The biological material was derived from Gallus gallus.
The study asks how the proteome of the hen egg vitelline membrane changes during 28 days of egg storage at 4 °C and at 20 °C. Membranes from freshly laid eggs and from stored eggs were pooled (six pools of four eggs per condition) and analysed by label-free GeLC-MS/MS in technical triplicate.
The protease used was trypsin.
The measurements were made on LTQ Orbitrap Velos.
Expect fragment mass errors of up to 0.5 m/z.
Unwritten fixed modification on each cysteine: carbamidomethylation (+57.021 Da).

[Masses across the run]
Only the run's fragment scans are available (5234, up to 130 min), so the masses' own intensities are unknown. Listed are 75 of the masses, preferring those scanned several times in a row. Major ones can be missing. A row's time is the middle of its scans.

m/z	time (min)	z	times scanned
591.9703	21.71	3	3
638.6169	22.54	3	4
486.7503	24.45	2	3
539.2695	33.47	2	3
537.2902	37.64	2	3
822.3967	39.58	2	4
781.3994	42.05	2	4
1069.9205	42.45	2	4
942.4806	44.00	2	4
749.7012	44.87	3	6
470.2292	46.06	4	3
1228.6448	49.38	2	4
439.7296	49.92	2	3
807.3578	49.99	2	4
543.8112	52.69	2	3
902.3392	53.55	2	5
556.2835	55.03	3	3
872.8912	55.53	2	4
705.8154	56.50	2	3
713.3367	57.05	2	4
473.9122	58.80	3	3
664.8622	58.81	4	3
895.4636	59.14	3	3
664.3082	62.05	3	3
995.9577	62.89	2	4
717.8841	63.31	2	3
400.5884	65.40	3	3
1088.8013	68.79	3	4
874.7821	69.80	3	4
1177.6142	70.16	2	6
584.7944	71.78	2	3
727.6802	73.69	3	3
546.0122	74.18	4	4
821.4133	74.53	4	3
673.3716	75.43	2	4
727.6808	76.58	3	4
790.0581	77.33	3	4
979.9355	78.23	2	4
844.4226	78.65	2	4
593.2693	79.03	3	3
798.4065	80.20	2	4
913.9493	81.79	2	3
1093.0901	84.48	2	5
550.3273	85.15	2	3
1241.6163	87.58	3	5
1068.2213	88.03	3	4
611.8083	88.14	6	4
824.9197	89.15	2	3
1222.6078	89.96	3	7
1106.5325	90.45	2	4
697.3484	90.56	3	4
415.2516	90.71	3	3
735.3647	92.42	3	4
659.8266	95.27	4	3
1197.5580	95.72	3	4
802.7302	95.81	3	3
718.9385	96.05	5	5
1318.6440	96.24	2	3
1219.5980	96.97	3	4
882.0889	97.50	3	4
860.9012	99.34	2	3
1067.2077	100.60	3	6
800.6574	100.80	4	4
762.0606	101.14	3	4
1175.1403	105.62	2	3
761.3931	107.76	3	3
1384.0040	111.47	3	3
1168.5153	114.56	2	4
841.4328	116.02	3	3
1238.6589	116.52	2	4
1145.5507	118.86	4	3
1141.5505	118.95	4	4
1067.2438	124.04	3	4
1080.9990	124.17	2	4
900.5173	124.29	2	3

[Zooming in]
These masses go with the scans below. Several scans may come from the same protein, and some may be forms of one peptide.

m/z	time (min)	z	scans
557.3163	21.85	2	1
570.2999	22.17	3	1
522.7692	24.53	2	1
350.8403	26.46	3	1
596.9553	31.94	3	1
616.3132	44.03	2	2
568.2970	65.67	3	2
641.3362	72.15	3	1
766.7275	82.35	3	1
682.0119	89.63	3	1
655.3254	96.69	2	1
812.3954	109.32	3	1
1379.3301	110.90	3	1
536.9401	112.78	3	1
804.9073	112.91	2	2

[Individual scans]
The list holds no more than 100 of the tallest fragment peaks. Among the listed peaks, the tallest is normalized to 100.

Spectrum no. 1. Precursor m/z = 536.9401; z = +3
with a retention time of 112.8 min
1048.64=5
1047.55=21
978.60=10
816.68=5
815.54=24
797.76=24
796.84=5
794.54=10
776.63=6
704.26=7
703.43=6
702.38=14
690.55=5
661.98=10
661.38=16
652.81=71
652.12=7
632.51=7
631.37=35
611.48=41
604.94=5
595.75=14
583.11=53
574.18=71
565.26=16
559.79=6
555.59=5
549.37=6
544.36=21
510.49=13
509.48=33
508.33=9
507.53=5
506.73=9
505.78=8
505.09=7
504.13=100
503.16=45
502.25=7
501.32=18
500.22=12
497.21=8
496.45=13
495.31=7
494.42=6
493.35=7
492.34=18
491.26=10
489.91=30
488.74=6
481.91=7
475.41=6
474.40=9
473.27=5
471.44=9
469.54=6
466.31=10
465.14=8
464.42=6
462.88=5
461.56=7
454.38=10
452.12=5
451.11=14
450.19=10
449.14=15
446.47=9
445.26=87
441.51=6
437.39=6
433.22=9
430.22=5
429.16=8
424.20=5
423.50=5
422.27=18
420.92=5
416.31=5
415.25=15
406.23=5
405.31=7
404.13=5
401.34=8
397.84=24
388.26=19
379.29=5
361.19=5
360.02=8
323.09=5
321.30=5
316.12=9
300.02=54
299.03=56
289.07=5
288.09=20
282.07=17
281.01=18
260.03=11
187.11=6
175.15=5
Leading candidate: TWLWDLYSVGPSGK (prob. 99%)
Annotation:
187.11 y2-NH3
288.09 b2
316.12 y7++
388.26 y4
397.84 y8++
401.34 b3
445.26 y5
454.38 y9++
489.91 b7++
544.36 y6
583.11 b9++
604.94 y11++
611.48 b10++
631.37 y7
632.51 y7 M+1
661.38 y12++
702.38 b5
794.54 y8
815.54 b6
816.68 b6 M+1
978.60 b7
1047.55 b8-H2O
1048.64 b8-H2O M+1

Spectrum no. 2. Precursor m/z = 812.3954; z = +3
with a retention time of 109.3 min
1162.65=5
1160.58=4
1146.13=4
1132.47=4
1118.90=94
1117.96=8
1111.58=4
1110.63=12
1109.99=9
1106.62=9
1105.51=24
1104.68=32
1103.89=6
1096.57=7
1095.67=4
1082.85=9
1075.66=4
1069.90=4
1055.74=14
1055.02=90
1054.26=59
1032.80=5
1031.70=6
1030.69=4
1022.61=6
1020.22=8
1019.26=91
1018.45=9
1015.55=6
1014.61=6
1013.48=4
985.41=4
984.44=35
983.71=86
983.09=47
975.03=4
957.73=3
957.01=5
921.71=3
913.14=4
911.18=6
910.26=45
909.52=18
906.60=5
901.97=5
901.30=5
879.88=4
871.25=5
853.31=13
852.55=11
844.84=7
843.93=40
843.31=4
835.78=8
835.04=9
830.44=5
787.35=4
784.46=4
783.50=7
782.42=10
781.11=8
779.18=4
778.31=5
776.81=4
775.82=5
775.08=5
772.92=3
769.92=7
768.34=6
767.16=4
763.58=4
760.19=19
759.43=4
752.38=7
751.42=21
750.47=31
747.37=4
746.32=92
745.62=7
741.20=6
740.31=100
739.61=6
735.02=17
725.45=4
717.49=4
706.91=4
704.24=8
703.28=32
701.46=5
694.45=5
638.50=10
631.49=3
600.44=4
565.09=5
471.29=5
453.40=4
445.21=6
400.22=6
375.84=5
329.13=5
Leading candidate: SIQAAFNWLEFHQLPNGCFR (prob. 99%)
Annotation:
329.13 b3
400.22 b4
471.29 b5
638.50 y10++
703.28 y11++ or y17+++
750.47 y6
852.55 y13++
909.52 y14++
983.09 y15++
1018.45 y16++
1054.26 y17++
1110.63 y9-H2O
1117.96 y18++
1160.58 b10

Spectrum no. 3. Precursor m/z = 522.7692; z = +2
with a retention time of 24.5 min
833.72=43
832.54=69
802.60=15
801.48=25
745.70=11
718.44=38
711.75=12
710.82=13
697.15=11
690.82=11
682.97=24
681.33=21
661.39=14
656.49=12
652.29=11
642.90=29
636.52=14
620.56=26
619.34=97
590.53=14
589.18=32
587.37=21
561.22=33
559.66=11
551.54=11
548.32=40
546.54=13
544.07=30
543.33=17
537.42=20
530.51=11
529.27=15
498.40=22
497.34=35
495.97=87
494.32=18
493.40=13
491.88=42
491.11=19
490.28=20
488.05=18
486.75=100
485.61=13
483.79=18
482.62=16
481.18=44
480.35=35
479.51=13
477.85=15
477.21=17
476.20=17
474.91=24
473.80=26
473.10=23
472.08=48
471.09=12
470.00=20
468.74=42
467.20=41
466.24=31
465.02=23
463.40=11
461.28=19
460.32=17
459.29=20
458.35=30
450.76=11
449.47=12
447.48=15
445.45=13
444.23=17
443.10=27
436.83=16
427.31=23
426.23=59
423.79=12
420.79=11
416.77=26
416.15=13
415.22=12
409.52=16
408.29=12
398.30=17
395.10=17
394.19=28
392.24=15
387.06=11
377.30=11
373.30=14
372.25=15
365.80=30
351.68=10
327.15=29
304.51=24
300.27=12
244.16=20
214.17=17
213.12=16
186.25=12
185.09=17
Leading candidate: LVNVAEDER (prob. 98%)
Annotation:
408.29 b4-H2O
426.23 b4
427.31 b4 M+1
466.24 y8++
497.34 b5
548.32 y4
619.34 y5
718.44 y6
832.54 y7
833.72 y7 M+1

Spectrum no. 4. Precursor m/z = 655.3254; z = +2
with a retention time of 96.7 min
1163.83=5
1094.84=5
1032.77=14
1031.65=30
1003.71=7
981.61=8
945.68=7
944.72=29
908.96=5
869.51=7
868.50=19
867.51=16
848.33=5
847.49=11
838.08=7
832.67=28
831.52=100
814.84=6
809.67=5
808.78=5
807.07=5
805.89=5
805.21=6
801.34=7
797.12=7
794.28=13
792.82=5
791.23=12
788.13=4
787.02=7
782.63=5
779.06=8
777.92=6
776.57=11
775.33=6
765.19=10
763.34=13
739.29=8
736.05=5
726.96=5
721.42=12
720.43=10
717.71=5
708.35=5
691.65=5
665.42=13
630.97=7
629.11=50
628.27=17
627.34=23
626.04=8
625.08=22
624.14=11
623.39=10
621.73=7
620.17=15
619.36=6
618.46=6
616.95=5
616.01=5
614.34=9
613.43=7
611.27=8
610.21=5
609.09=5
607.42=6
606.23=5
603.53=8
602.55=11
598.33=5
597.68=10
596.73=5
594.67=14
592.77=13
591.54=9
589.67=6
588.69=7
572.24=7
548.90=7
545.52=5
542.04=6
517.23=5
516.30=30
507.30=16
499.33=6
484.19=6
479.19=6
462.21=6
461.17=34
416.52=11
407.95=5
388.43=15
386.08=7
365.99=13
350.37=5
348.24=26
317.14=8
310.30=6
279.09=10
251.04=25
Leading candidate: DYSLWEQAGLK (prob. 99%)
Annotation:
251.04 a2
279.09 b2
348.24 b3-H2O
365.99 b3
388.43 y4
416.52 y7++
461.17 b4-H2O
462.21 b4-H2O M+1
479.19 b4
499.33 y5-NH3
516.30 y5
517.23 y5 M+1
627.34 y6-H2O
665.42 b5
794.28 b6
831.52 y7
832.67 y7 M+1
944.72 y8
945.68 y8 M+1
1031.65 y9
1032.77 y9 M+1

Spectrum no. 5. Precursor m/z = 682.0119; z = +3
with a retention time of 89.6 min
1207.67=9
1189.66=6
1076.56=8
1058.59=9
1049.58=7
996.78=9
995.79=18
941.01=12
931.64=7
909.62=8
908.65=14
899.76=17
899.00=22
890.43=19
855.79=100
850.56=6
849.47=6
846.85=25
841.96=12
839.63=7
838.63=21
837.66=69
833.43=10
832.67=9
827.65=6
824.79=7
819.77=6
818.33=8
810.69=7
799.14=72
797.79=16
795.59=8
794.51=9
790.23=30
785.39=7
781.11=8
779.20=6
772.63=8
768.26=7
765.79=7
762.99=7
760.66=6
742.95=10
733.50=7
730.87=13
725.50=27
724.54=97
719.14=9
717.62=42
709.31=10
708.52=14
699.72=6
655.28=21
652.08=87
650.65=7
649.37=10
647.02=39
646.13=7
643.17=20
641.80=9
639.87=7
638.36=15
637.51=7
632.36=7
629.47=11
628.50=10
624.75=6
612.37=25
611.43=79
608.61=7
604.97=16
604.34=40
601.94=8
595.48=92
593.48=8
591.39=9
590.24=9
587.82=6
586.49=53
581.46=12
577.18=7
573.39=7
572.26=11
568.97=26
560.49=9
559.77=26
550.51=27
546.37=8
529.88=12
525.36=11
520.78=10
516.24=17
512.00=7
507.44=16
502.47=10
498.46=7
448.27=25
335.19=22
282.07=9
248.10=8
Leading candidate: SGYSHSETSLSAIIYLSTK (prob. 99%)
Annotation:
248.10 y2
335.19 y3
448.27 y4
498.46 y9++
525.36 b10++
568.97 b11++
593.48 y5-H2O
595.48 b12-H2O++
604.34 b12++
611.43 y5
612.37 y5 M+1
649.37 y12++
652.08 b13-H2O++
708.52 b14-H2O++
717.62 b14++
724.54 y6
725.50 y6 M+1
790.23 b15-H2O++
799.14 b15++
837.66 y7
838.63 y7 M+1
849.47 b8
855.79 b16++
899.00 b17++
908.65 y8
909.62 y8 M+1
995.79 y9
996.78 y9 M+1
1049.58 b10
1189.66 b12-H2O
1207.67 b12

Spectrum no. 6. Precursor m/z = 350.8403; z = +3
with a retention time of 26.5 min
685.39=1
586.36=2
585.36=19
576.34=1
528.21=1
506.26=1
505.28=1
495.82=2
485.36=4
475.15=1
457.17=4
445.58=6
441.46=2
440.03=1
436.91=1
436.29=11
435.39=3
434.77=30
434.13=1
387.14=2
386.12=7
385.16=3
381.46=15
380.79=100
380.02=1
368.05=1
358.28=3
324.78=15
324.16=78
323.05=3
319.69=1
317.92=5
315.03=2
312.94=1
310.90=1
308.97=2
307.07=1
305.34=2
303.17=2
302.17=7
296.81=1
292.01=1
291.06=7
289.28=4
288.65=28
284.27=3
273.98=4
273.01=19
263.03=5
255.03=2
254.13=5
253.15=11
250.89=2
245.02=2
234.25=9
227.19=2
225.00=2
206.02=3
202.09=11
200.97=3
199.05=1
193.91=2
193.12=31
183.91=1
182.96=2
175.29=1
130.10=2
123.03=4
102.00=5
Leading candidate: ECLTTRNR selected as M+1 (prob. 90%)
Annotation:
102.00 a1
202.09 b3++
289.28 y2
324.16 y5++
380.79 y6++
381.46 b6++
385.16 b3-H2O

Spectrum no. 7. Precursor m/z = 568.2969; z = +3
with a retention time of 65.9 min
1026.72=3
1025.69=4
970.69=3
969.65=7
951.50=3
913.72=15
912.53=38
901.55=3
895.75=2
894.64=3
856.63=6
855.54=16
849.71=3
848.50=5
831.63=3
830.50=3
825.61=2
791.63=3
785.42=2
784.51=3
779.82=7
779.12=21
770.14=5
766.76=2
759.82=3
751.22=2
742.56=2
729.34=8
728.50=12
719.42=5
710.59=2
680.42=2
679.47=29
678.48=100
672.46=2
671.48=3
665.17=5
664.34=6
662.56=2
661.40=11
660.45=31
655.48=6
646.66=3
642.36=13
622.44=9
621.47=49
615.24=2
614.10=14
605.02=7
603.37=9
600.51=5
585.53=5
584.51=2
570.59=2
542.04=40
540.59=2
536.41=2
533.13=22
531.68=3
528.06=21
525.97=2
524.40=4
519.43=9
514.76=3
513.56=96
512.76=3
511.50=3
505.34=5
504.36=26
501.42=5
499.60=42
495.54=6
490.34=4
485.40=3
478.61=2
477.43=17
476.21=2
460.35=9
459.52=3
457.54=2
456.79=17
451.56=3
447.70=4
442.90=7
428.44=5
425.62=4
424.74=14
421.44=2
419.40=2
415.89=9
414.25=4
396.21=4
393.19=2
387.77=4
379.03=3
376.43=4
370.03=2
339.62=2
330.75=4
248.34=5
Leading candidate: ALHFDSIAGLGGSTQTK (prob. 99%)
Annotation:
248.34 y2
376.43 y3
415.89 y9-H2O++
424.74 y9++
456.79 b9++
460.35 y10++ or y4-NH3
477.43 y4
478.61 y4 M+1
504.36 b10-H2O++
513.56 b10++
533.13 b11-H2O++
542.04 b11++
603.37 y6-H2O
614.10 b13++
621.47 y6
622.44 y6 M+1
660.45 y7-H2O
671.48 b6
678.48 y7
679.47 y7 M+1
728.50 b15++
779.12 b16++
784.51 b7
785.42 b7 M+1
791.63 y8
848.50 y9
855.54 b8
856.63 b8 M+1
912.53 b9
913.72 b9 M+1
1025.69 b10
1026.72 b10 M+1

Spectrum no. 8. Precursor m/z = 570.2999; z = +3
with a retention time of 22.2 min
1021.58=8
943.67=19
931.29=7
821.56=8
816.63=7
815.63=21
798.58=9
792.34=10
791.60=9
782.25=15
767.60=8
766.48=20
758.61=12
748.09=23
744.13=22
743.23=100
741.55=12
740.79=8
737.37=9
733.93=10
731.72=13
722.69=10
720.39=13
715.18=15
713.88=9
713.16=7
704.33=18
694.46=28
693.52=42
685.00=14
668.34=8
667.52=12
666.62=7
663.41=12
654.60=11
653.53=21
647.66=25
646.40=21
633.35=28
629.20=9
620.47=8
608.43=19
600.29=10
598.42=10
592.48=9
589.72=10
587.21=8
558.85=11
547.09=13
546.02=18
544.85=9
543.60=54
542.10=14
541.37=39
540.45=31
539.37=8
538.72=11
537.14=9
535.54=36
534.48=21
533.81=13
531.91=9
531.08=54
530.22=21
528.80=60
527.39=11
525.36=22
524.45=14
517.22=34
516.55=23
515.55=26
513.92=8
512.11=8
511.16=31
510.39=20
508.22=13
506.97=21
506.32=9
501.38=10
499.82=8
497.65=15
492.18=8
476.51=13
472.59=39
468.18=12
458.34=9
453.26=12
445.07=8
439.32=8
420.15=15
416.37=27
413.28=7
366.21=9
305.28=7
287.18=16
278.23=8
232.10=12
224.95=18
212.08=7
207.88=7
Leading candidate: SHVEEALKGNEVPTAK (prob. 99%)
Annotation:
416.37 y4
453.26 b4
472.59 y9++
476.51 b9++
515.55 y5
528.80 y10++
629.20 y12++
647.66 b12++
653.53 b6
654.60 b6 M+1
693.52 y13++
743.23 y14++
758.61 y7
766.48 b7
767.60 b7 M+1
782.25 b15++
815.63 y8
816.63 y8 M+1
943.67 y9

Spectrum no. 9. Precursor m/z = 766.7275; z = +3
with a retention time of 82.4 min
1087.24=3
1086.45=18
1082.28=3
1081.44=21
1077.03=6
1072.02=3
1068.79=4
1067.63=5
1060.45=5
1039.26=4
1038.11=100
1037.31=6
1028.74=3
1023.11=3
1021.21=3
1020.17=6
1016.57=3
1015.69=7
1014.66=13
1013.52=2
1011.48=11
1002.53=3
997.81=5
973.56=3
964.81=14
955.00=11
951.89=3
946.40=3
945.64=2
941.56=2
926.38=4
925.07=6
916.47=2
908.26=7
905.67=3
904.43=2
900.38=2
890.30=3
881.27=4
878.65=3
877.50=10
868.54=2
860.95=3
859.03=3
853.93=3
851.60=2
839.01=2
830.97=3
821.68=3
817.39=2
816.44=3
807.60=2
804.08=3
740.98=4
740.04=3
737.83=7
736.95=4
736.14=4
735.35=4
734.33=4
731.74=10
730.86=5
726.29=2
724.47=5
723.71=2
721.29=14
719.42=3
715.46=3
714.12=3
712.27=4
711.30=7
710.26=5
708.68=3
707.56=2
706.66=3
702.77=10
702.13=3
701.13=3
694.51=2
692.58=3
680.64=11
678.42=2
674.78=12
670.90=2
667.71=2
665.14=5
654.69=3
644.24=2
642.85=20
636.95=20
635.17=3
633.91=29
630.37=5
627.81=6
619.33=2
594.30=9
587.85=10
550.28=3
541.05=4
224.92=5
Leading candidate: HSPESEQFRADHPFLFLIK (prob. 99%)
Annotation:
587.85 y14+++ or b15-H2O+++
633.91 b11-H2O++
642.85 b11++ or b16+++
680.64 b17+++
702.77 b12-H2O++ or b12-NH3++
721.29 y18+++
877.50 y7
878.65 y7 M+1
1011.48 b17-NH3++ or b17-H2O++
1014.66 y8
1015.69 y8 M+1
1081.44 y18++ or b9-NH3

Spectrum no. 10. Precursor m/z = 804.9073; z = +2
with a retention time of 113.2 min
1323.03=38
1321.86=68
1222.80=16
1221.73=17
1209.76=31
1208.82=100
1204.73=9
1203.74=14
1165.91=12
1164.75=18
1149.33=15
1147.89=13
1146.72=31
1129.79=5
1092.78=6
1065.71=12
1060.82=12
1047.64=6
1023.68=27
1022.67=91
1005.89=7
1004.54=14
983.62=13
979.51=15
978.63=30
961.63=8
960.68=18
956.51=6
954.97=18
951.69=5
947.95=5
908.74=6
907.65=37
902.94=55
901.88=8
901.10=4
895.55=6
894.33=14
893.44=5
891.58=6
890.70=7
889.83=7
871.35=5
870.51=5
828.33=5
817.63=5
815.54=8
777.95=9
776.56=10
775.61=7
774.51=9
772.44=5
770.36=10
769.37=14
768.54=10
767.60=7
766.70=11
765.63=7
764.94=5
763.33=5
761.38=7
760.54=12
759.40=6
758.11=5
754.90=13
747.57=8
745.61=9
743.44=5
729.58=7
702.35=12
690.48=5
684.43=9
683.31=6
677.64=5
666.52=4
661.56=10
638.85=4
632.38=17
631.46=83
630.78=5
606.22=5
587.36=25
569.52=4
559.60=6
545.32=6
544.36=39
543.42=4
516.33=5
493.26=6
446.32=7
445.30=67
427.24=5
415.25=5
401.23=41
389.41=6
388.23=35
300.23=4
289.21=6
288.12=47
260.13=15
Same neutral mass as scan 1, at another charge and at about the same time. The peaks in common include that scan's b5, b6, b7, y4, y5, y6, y7 and y12++.
Leading candidate: TWLWDLYSVGPSGK (prob. 99%)
Annotation:
260.13 a2
288.12 b2
388.23 y4
389.41 y4 M+1
401.23 b3
445.30 y5
446.32 y5 M+1
544.36 y6
545.32 y6 M+1
569.52 b4-H2O
587.36 b4
631.46 y7
632.38 y7 M+1
661.56 y12++
684.43 b5-H2O
702.35 b5
745.61 y13-H2O++
776.56 y8-H2O
815.54 b6
907.65 y9
908.74 y9 M+1
960.68 b7-H2O
961.63 b7-H2O M+1
978.63 b7
979.51 b7 M+1
1004.54 y10-H2O
1022.67 y10
1023.68 y10 M+1
1047.64 b8-H2O
1065.71 b8
1146.72 b9-H2O
1147.89 b9-H2O M+1
1164.75 b9
1165.91 b9 M+1
1203.74 b10-H2O
1204.73 b10-H2O M+1
1208.82 y11
1209.76 y11 M+1
1221.73 b10
1222.80 b10 M+1
1321.86 y12
1323.03 y12 M+1

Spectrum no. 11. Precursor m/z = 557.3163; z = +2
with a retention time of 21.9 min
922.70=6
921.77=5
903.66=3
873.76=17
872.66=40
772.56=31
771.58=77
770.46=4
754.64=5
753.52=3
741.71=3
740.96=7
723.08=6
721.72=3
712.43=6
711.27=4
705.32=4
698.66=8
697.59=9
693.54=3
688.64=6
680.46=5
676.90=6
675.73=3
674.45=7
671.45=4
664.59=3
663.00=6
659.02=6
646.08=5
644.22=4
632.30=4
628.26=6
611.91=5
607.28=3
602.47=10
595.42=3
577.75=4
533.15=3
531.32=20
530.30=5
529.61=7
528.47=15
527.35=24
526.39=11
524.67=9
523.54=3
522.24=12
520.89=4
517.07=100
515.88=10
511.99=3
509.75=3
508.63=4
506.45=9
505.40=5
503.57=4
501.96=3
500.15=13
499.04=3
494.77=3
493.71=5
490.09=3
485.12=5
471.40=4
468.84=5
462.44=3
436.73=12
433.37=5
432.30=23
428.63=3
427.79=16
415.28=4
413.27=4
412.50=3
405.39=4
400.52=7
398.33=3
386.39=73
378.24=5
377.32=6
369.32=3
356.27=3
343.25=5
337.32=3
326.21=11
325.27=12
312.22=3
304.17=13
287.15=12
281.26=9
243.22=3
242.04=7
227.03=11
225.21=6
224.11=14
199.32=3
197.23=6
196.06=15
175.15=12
Leading candidate: QLTPEIKER (prob. 99%)
Annotation:
175.15 y1
224.11 b2-H2O
287.15 y2-NH3
304.17 y2
325.27 b3-H2O
343.25 b3
386.39 y6++
415.28 y3-NH3
427.79 y7-H2O++
432.30 y3
433.37 y3 M+1
436.73 y7++
527.35 y4-H2O
674.45 y5
771.58 y6
772.56 y6 M+1
872.66 y7
873.76 y7 M+1

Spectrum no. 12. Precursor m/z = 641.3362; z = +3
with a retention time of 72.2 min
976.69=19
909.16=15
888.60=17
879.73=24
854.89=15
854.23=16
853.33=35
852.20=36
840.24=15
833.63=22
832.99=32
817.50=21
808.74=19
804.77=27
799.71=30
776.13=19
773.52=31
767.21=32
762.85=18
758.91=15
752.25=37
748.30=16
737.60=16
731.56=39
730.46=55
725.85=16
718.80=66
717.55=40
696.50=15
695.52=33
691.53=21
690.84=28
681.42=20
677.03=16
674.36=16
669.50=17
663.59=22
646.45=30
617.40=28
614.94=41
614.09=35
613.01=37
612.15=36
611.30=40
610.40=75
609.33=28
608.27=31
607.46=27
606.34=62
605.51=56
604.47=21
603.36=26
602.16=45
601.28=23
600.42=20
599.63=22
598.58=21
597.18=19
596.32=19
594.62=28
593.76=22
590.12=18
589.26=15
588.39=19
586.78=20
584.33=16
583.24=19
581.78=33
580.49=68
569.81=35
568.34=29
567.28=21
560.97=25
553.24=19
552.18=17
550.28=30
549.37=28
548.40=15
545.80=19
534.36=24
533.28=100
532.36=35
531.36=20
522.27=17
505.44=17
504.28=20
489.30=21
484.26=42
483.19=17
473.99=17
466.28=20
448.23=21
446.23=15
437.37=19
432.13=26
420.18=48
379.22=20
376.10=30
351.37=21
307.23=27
Leading candidate: EKPVISYEGDSAILICK (prob. 99%)
Annotation:
307.23 y2
420.18 y3
473.99 b8++
533.28 y4
534.36 y4 M+1
549.37 b5-H2O
553.24 y10++
567.28 b5
646.45 y5
695.52 b13++
717.55 y6
752.25 b14++
817.50 b7
832.99 y15++

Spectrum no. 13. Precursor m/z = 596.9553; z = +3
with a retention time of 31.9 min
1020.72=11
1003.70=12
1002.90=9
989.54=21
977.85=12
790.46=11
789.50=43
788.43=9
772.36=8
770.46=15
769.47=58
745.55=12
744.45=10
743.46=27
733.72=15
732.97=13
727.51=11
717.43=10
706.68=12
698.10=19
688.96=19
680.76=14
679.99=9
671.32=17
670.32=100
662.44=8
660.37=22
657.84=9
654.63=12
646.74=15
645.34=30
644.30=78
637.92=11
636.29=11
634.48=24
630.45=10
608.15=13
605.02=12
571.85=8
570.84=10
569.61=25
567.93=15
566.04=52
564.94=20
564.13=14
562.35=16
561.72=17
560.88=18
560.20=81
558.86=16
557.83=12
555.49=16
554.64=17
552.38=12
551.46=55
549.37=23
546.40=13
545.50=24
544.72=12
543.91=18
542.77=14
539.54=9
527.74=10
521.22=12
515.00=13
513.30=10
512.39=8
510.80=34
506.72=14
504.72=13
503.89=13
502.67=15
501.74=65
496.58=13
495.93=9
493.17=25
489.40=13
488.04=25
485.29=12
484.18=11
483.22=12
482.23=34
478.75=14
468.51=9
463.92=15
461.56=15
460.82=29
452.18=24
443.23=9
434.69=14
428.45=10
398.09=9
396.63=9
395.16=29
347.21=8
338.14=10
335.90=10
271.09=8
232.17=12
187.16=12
Leading candidate: ESSRSCLTVVSTSGYR (prob. 99%)
Annotation:
338.14 y2
395.16 y3
434.69 y8++
482.23 y4
483.22 y4 M+1
485.29 y9++
501.74 b9-H2O++
510.80 b9++
551.46 b10-H2O++
560.20 b10++
670.32 y6
671.32 y6 M+1
698.10 b13++
743.46 y13++
769.47 y7
770.46 y7 M+1

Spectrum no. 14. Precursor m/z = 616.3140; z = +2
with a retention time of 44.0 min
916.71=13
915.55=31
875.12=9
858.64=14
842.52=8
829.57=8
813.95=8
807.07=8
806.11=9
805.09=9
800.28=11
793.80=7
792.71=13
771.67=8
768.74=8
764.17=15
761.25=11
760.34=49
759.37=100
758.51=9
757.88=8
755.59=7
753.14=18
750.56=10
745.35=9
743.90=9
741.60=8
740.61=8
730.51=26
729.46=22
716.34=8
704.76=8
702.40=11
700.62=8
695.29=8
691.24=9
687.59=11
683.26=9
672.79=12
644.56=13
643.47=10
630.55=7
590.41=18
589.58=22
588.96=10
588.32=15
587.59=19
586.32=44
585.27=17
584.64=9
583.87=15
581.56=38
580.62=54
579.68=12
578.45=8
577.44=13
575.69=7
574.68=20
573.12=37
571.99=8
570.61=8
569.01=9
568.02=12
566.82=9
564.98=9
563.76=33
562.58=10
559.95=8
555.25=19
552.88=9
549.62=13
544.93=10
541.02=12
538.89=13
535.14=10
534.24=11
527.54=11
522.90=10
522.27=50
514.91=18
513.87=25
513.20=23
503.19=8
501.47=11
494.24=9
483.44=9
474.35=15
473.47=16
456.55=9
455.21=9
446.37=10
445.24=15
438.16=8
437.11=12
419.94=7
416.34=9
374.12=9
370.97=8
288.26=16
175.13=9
Leading candidate: STQGVGNNWLR (prob. 99%)
Annotation:
175.13 y1
288.26 y2
474.35 y3
522.27 y9++
573.12 y10++
588.32 y4
702.40 y5
759.37 y6
760.34 y6 M+1
858.64 y7
915.55 y8
916.71 y8 M+1

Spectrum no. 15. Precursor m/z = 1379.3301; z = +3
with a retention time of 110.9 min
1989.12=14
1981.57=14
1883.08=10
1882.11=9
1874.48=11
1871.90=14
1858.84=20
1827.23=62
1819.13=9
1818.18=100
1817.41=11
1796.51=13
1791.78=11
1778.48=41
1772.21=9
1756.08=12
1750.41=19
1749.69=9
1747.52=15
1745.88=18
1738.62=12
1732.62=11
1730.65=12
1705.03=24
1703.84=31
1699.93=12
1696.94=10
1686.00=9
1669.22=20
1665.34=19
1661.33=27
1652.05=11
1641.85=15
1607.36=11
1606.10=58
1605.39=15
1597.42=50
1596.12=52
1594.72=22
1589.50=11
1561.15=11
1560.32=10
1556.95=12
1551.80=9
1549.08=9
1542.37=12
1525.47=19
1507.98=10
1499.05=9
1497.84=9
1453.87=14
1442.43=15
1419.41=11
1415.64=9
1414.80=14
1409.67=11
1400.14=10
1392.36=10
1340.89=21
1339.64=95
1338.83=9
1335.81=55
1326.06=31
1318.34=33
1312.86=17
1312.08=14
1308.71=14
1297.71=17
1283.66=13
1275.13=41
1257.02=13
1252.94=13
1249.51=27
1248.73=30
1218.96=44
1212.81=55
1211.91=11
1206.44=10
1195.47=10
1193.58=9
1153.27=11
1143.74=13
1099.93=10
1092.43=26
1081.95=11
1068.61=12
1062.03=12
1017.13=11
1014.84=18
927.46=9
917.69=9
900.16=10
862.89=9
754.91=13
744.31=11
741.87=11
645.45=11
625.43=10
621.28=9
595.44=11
Leading candidate: no reliable match

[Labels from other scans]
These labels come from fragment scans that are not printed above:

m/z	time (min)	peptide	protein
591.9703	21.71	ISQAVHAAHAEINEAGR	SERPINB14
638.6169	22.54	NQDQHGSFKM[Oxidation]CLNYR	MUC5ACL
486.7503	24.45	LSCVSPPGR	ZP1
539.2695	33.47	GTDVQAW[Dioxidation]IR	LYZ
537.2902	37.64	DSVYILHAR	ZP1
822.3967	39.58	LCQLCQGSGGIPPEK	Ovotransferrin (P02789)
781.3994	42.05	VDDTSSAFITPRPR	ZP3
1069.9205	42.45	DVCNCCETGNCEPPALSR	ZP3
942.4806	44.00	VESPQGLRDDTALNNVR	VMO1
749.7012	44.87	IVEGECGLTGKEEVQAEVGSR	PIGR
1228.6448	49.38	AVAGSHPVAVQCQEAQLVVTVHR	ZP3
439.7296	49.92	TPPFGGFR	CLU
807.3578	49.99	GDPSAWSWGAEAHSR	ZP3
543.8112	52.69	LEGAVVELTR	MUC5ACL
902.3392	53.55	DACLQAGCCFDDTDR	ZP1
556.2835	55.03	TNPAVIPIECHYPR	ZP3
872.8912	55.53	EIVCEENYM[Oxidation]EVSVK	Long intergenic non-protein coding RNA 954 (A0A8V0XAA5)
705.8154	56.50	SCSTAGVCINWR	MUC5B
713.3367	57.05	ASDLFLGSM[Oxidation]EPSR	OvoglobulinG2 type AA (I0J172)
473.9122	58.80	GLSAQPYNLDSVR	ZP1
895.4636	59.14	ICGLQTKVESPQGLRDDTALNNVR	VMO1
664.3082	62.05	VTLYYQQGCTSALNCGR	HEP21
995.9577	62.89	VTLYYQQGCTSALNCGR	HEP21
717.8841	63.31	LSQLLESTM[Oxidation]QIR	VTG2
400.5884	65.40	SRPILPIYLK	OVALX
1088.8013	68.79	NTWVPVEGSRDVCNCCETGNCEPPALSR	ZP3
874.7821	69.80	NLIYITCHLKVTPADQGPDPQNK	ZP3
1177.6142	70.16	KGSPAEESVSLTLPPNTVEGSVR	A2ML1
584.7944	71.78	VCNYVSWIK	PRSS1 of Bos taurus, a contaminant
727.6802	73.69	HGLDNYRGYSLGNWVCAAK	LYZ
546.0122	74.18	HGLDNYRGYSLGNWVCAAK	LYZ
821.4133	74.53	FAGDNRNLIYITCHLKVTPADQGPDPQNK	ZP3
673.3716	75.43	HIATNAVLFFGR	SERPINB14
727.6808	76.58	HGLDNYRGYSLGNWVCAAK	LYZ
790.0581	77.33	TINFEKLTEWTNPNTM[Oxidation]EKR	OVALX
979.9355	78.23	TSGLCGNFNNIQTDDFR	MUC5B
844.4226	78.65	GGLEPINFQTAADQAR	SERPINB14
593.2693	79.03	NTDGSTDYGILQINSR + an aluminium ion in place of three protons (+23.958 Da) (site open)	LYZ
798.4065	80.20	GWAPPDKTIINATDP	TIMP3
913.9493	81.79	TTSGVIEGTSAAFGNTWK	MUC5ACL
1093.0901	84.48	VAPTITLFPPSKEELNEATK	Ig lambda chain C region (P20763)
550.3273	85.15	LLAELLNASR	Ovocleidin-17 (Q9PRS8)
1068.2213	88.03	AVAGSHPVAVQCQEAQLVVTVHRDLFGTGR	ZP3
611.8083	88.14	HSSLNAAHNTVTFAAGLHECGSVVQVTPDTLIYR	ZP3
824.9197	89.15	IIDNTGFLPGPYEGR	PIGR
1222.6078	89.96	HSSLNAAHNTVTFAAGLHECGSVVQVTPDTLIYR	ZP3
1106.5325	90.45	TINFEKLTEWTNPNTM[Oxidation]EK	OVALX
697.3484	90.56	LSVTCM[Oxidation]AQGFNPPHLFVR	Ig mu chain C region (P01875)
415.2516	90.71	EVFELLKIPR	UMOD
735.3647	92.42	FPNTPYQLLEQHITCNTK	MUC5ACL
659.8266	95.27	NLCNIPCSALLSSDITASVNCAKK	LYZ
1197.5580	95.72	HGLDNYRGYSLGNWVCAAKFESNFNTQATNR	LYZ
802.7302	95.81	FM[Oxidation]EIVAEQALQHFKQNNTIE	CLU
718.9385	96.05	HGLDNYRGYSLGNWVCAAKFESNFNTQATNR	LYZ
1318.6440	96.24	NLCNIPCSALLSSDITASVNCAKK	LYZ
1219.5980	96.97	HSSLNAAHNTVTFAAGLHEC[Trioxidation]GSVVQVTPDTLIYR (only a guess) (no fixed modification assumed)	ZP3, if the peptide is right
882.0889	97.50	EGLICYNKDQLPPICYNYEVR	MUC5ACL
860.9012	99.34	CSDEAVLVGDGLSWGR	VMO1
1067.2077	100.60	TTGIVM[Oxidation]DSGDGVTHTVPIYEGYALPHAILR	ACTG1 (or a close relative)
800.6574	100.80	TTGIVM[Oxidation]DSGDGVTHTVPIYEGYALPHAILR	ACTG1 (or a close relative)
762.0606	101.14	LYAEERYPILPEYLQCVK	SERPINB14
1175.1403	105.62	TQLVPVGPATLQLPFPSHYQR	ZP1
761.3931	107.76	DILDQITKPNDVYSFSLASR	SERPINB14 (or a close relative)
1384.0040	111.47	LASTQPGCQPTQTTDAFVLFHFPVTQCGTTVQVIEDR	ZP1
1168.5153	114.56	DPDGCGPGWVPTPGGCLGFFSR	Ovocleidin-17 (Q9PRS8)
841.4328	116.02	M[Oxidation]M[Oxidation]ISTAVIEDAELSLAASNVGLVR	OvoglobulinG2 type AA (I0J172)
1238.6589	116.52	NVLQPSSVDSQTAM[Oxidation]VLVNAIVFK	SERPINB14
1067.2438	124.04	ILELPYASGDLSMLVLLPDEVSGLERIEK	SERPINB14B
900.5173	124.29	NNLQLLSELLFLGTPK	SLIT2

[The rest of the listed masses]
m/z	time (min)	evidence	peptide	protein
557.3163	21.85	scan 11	QLTPEIKER	A2ML1
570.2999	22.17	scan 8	SHVEEALKGNEVPTAK	APOB
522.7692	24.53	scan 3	LVNVAEDER	CRTAC1
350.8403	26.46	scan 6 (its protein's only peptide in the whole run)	ECLTTRNR selected as M+1	C4A (rests on one peptide)
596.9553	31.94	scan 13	ESSRSCLTVVSTSGYR	PIGR
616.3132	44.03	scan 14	STQGVGNNWLR	CRTAC1
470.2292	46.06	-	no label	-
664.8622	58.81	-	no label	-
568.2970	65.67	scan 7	ALHFDSIAGLGGSTQTK	OVALX
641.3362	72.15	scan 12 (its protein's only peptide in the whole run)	EKPVISYEGDSAILICK	EMB (rests on one peptide)
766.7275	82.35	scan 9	HSPESEQFRADHPFLFLIK	OVALX
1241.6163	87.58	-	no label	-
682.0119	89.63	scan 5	SGYSHSETSLSAIIYLSTK	MUC6
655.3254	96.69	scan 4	DYSLWEQAGLK	APOB
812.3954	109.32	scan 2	SIQAAFNWLEFHQLPNGCFR	A2ML1
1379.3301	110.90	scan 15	no label	-
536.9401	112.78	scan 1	TWLWDLYSVGPSGK	A2ML1
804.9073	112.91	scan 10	TWLWDLYSVGPSGK	A2ML1
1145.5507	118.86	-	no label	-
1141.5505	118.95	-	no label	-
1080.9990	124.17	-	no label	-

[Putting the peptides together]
- Scans 1, 2, 10 and 11: 3 peptides of Alpha-2-macroglobulin like 1 (A2ML1, A0A8V0ZQ48). These scans cover residues 311-324, 568-576 and 633-652 of its 1028 residues.
- Scans 3 and 14: 2 peptides of Cartilage acidic protein 1 (CRTAC1, A0A8V0ZUR4). These scans cover residues 101-109 and 444-454 of its 777 residues.
- Scans 4 and 8: 2 peptides of Apolipoprotein B (APOB, A0A8V0XV56). These scans cover residues 605-620 and 3140-3150 of its 4631 residues.
- Scans 7 and 9: 2 peptides of Ovalbumin-related protein X (SERPINB14C) (OVALX, A0A8V0YAS0). These scans cover residues 111-127 and 413-431 of its 447 residues.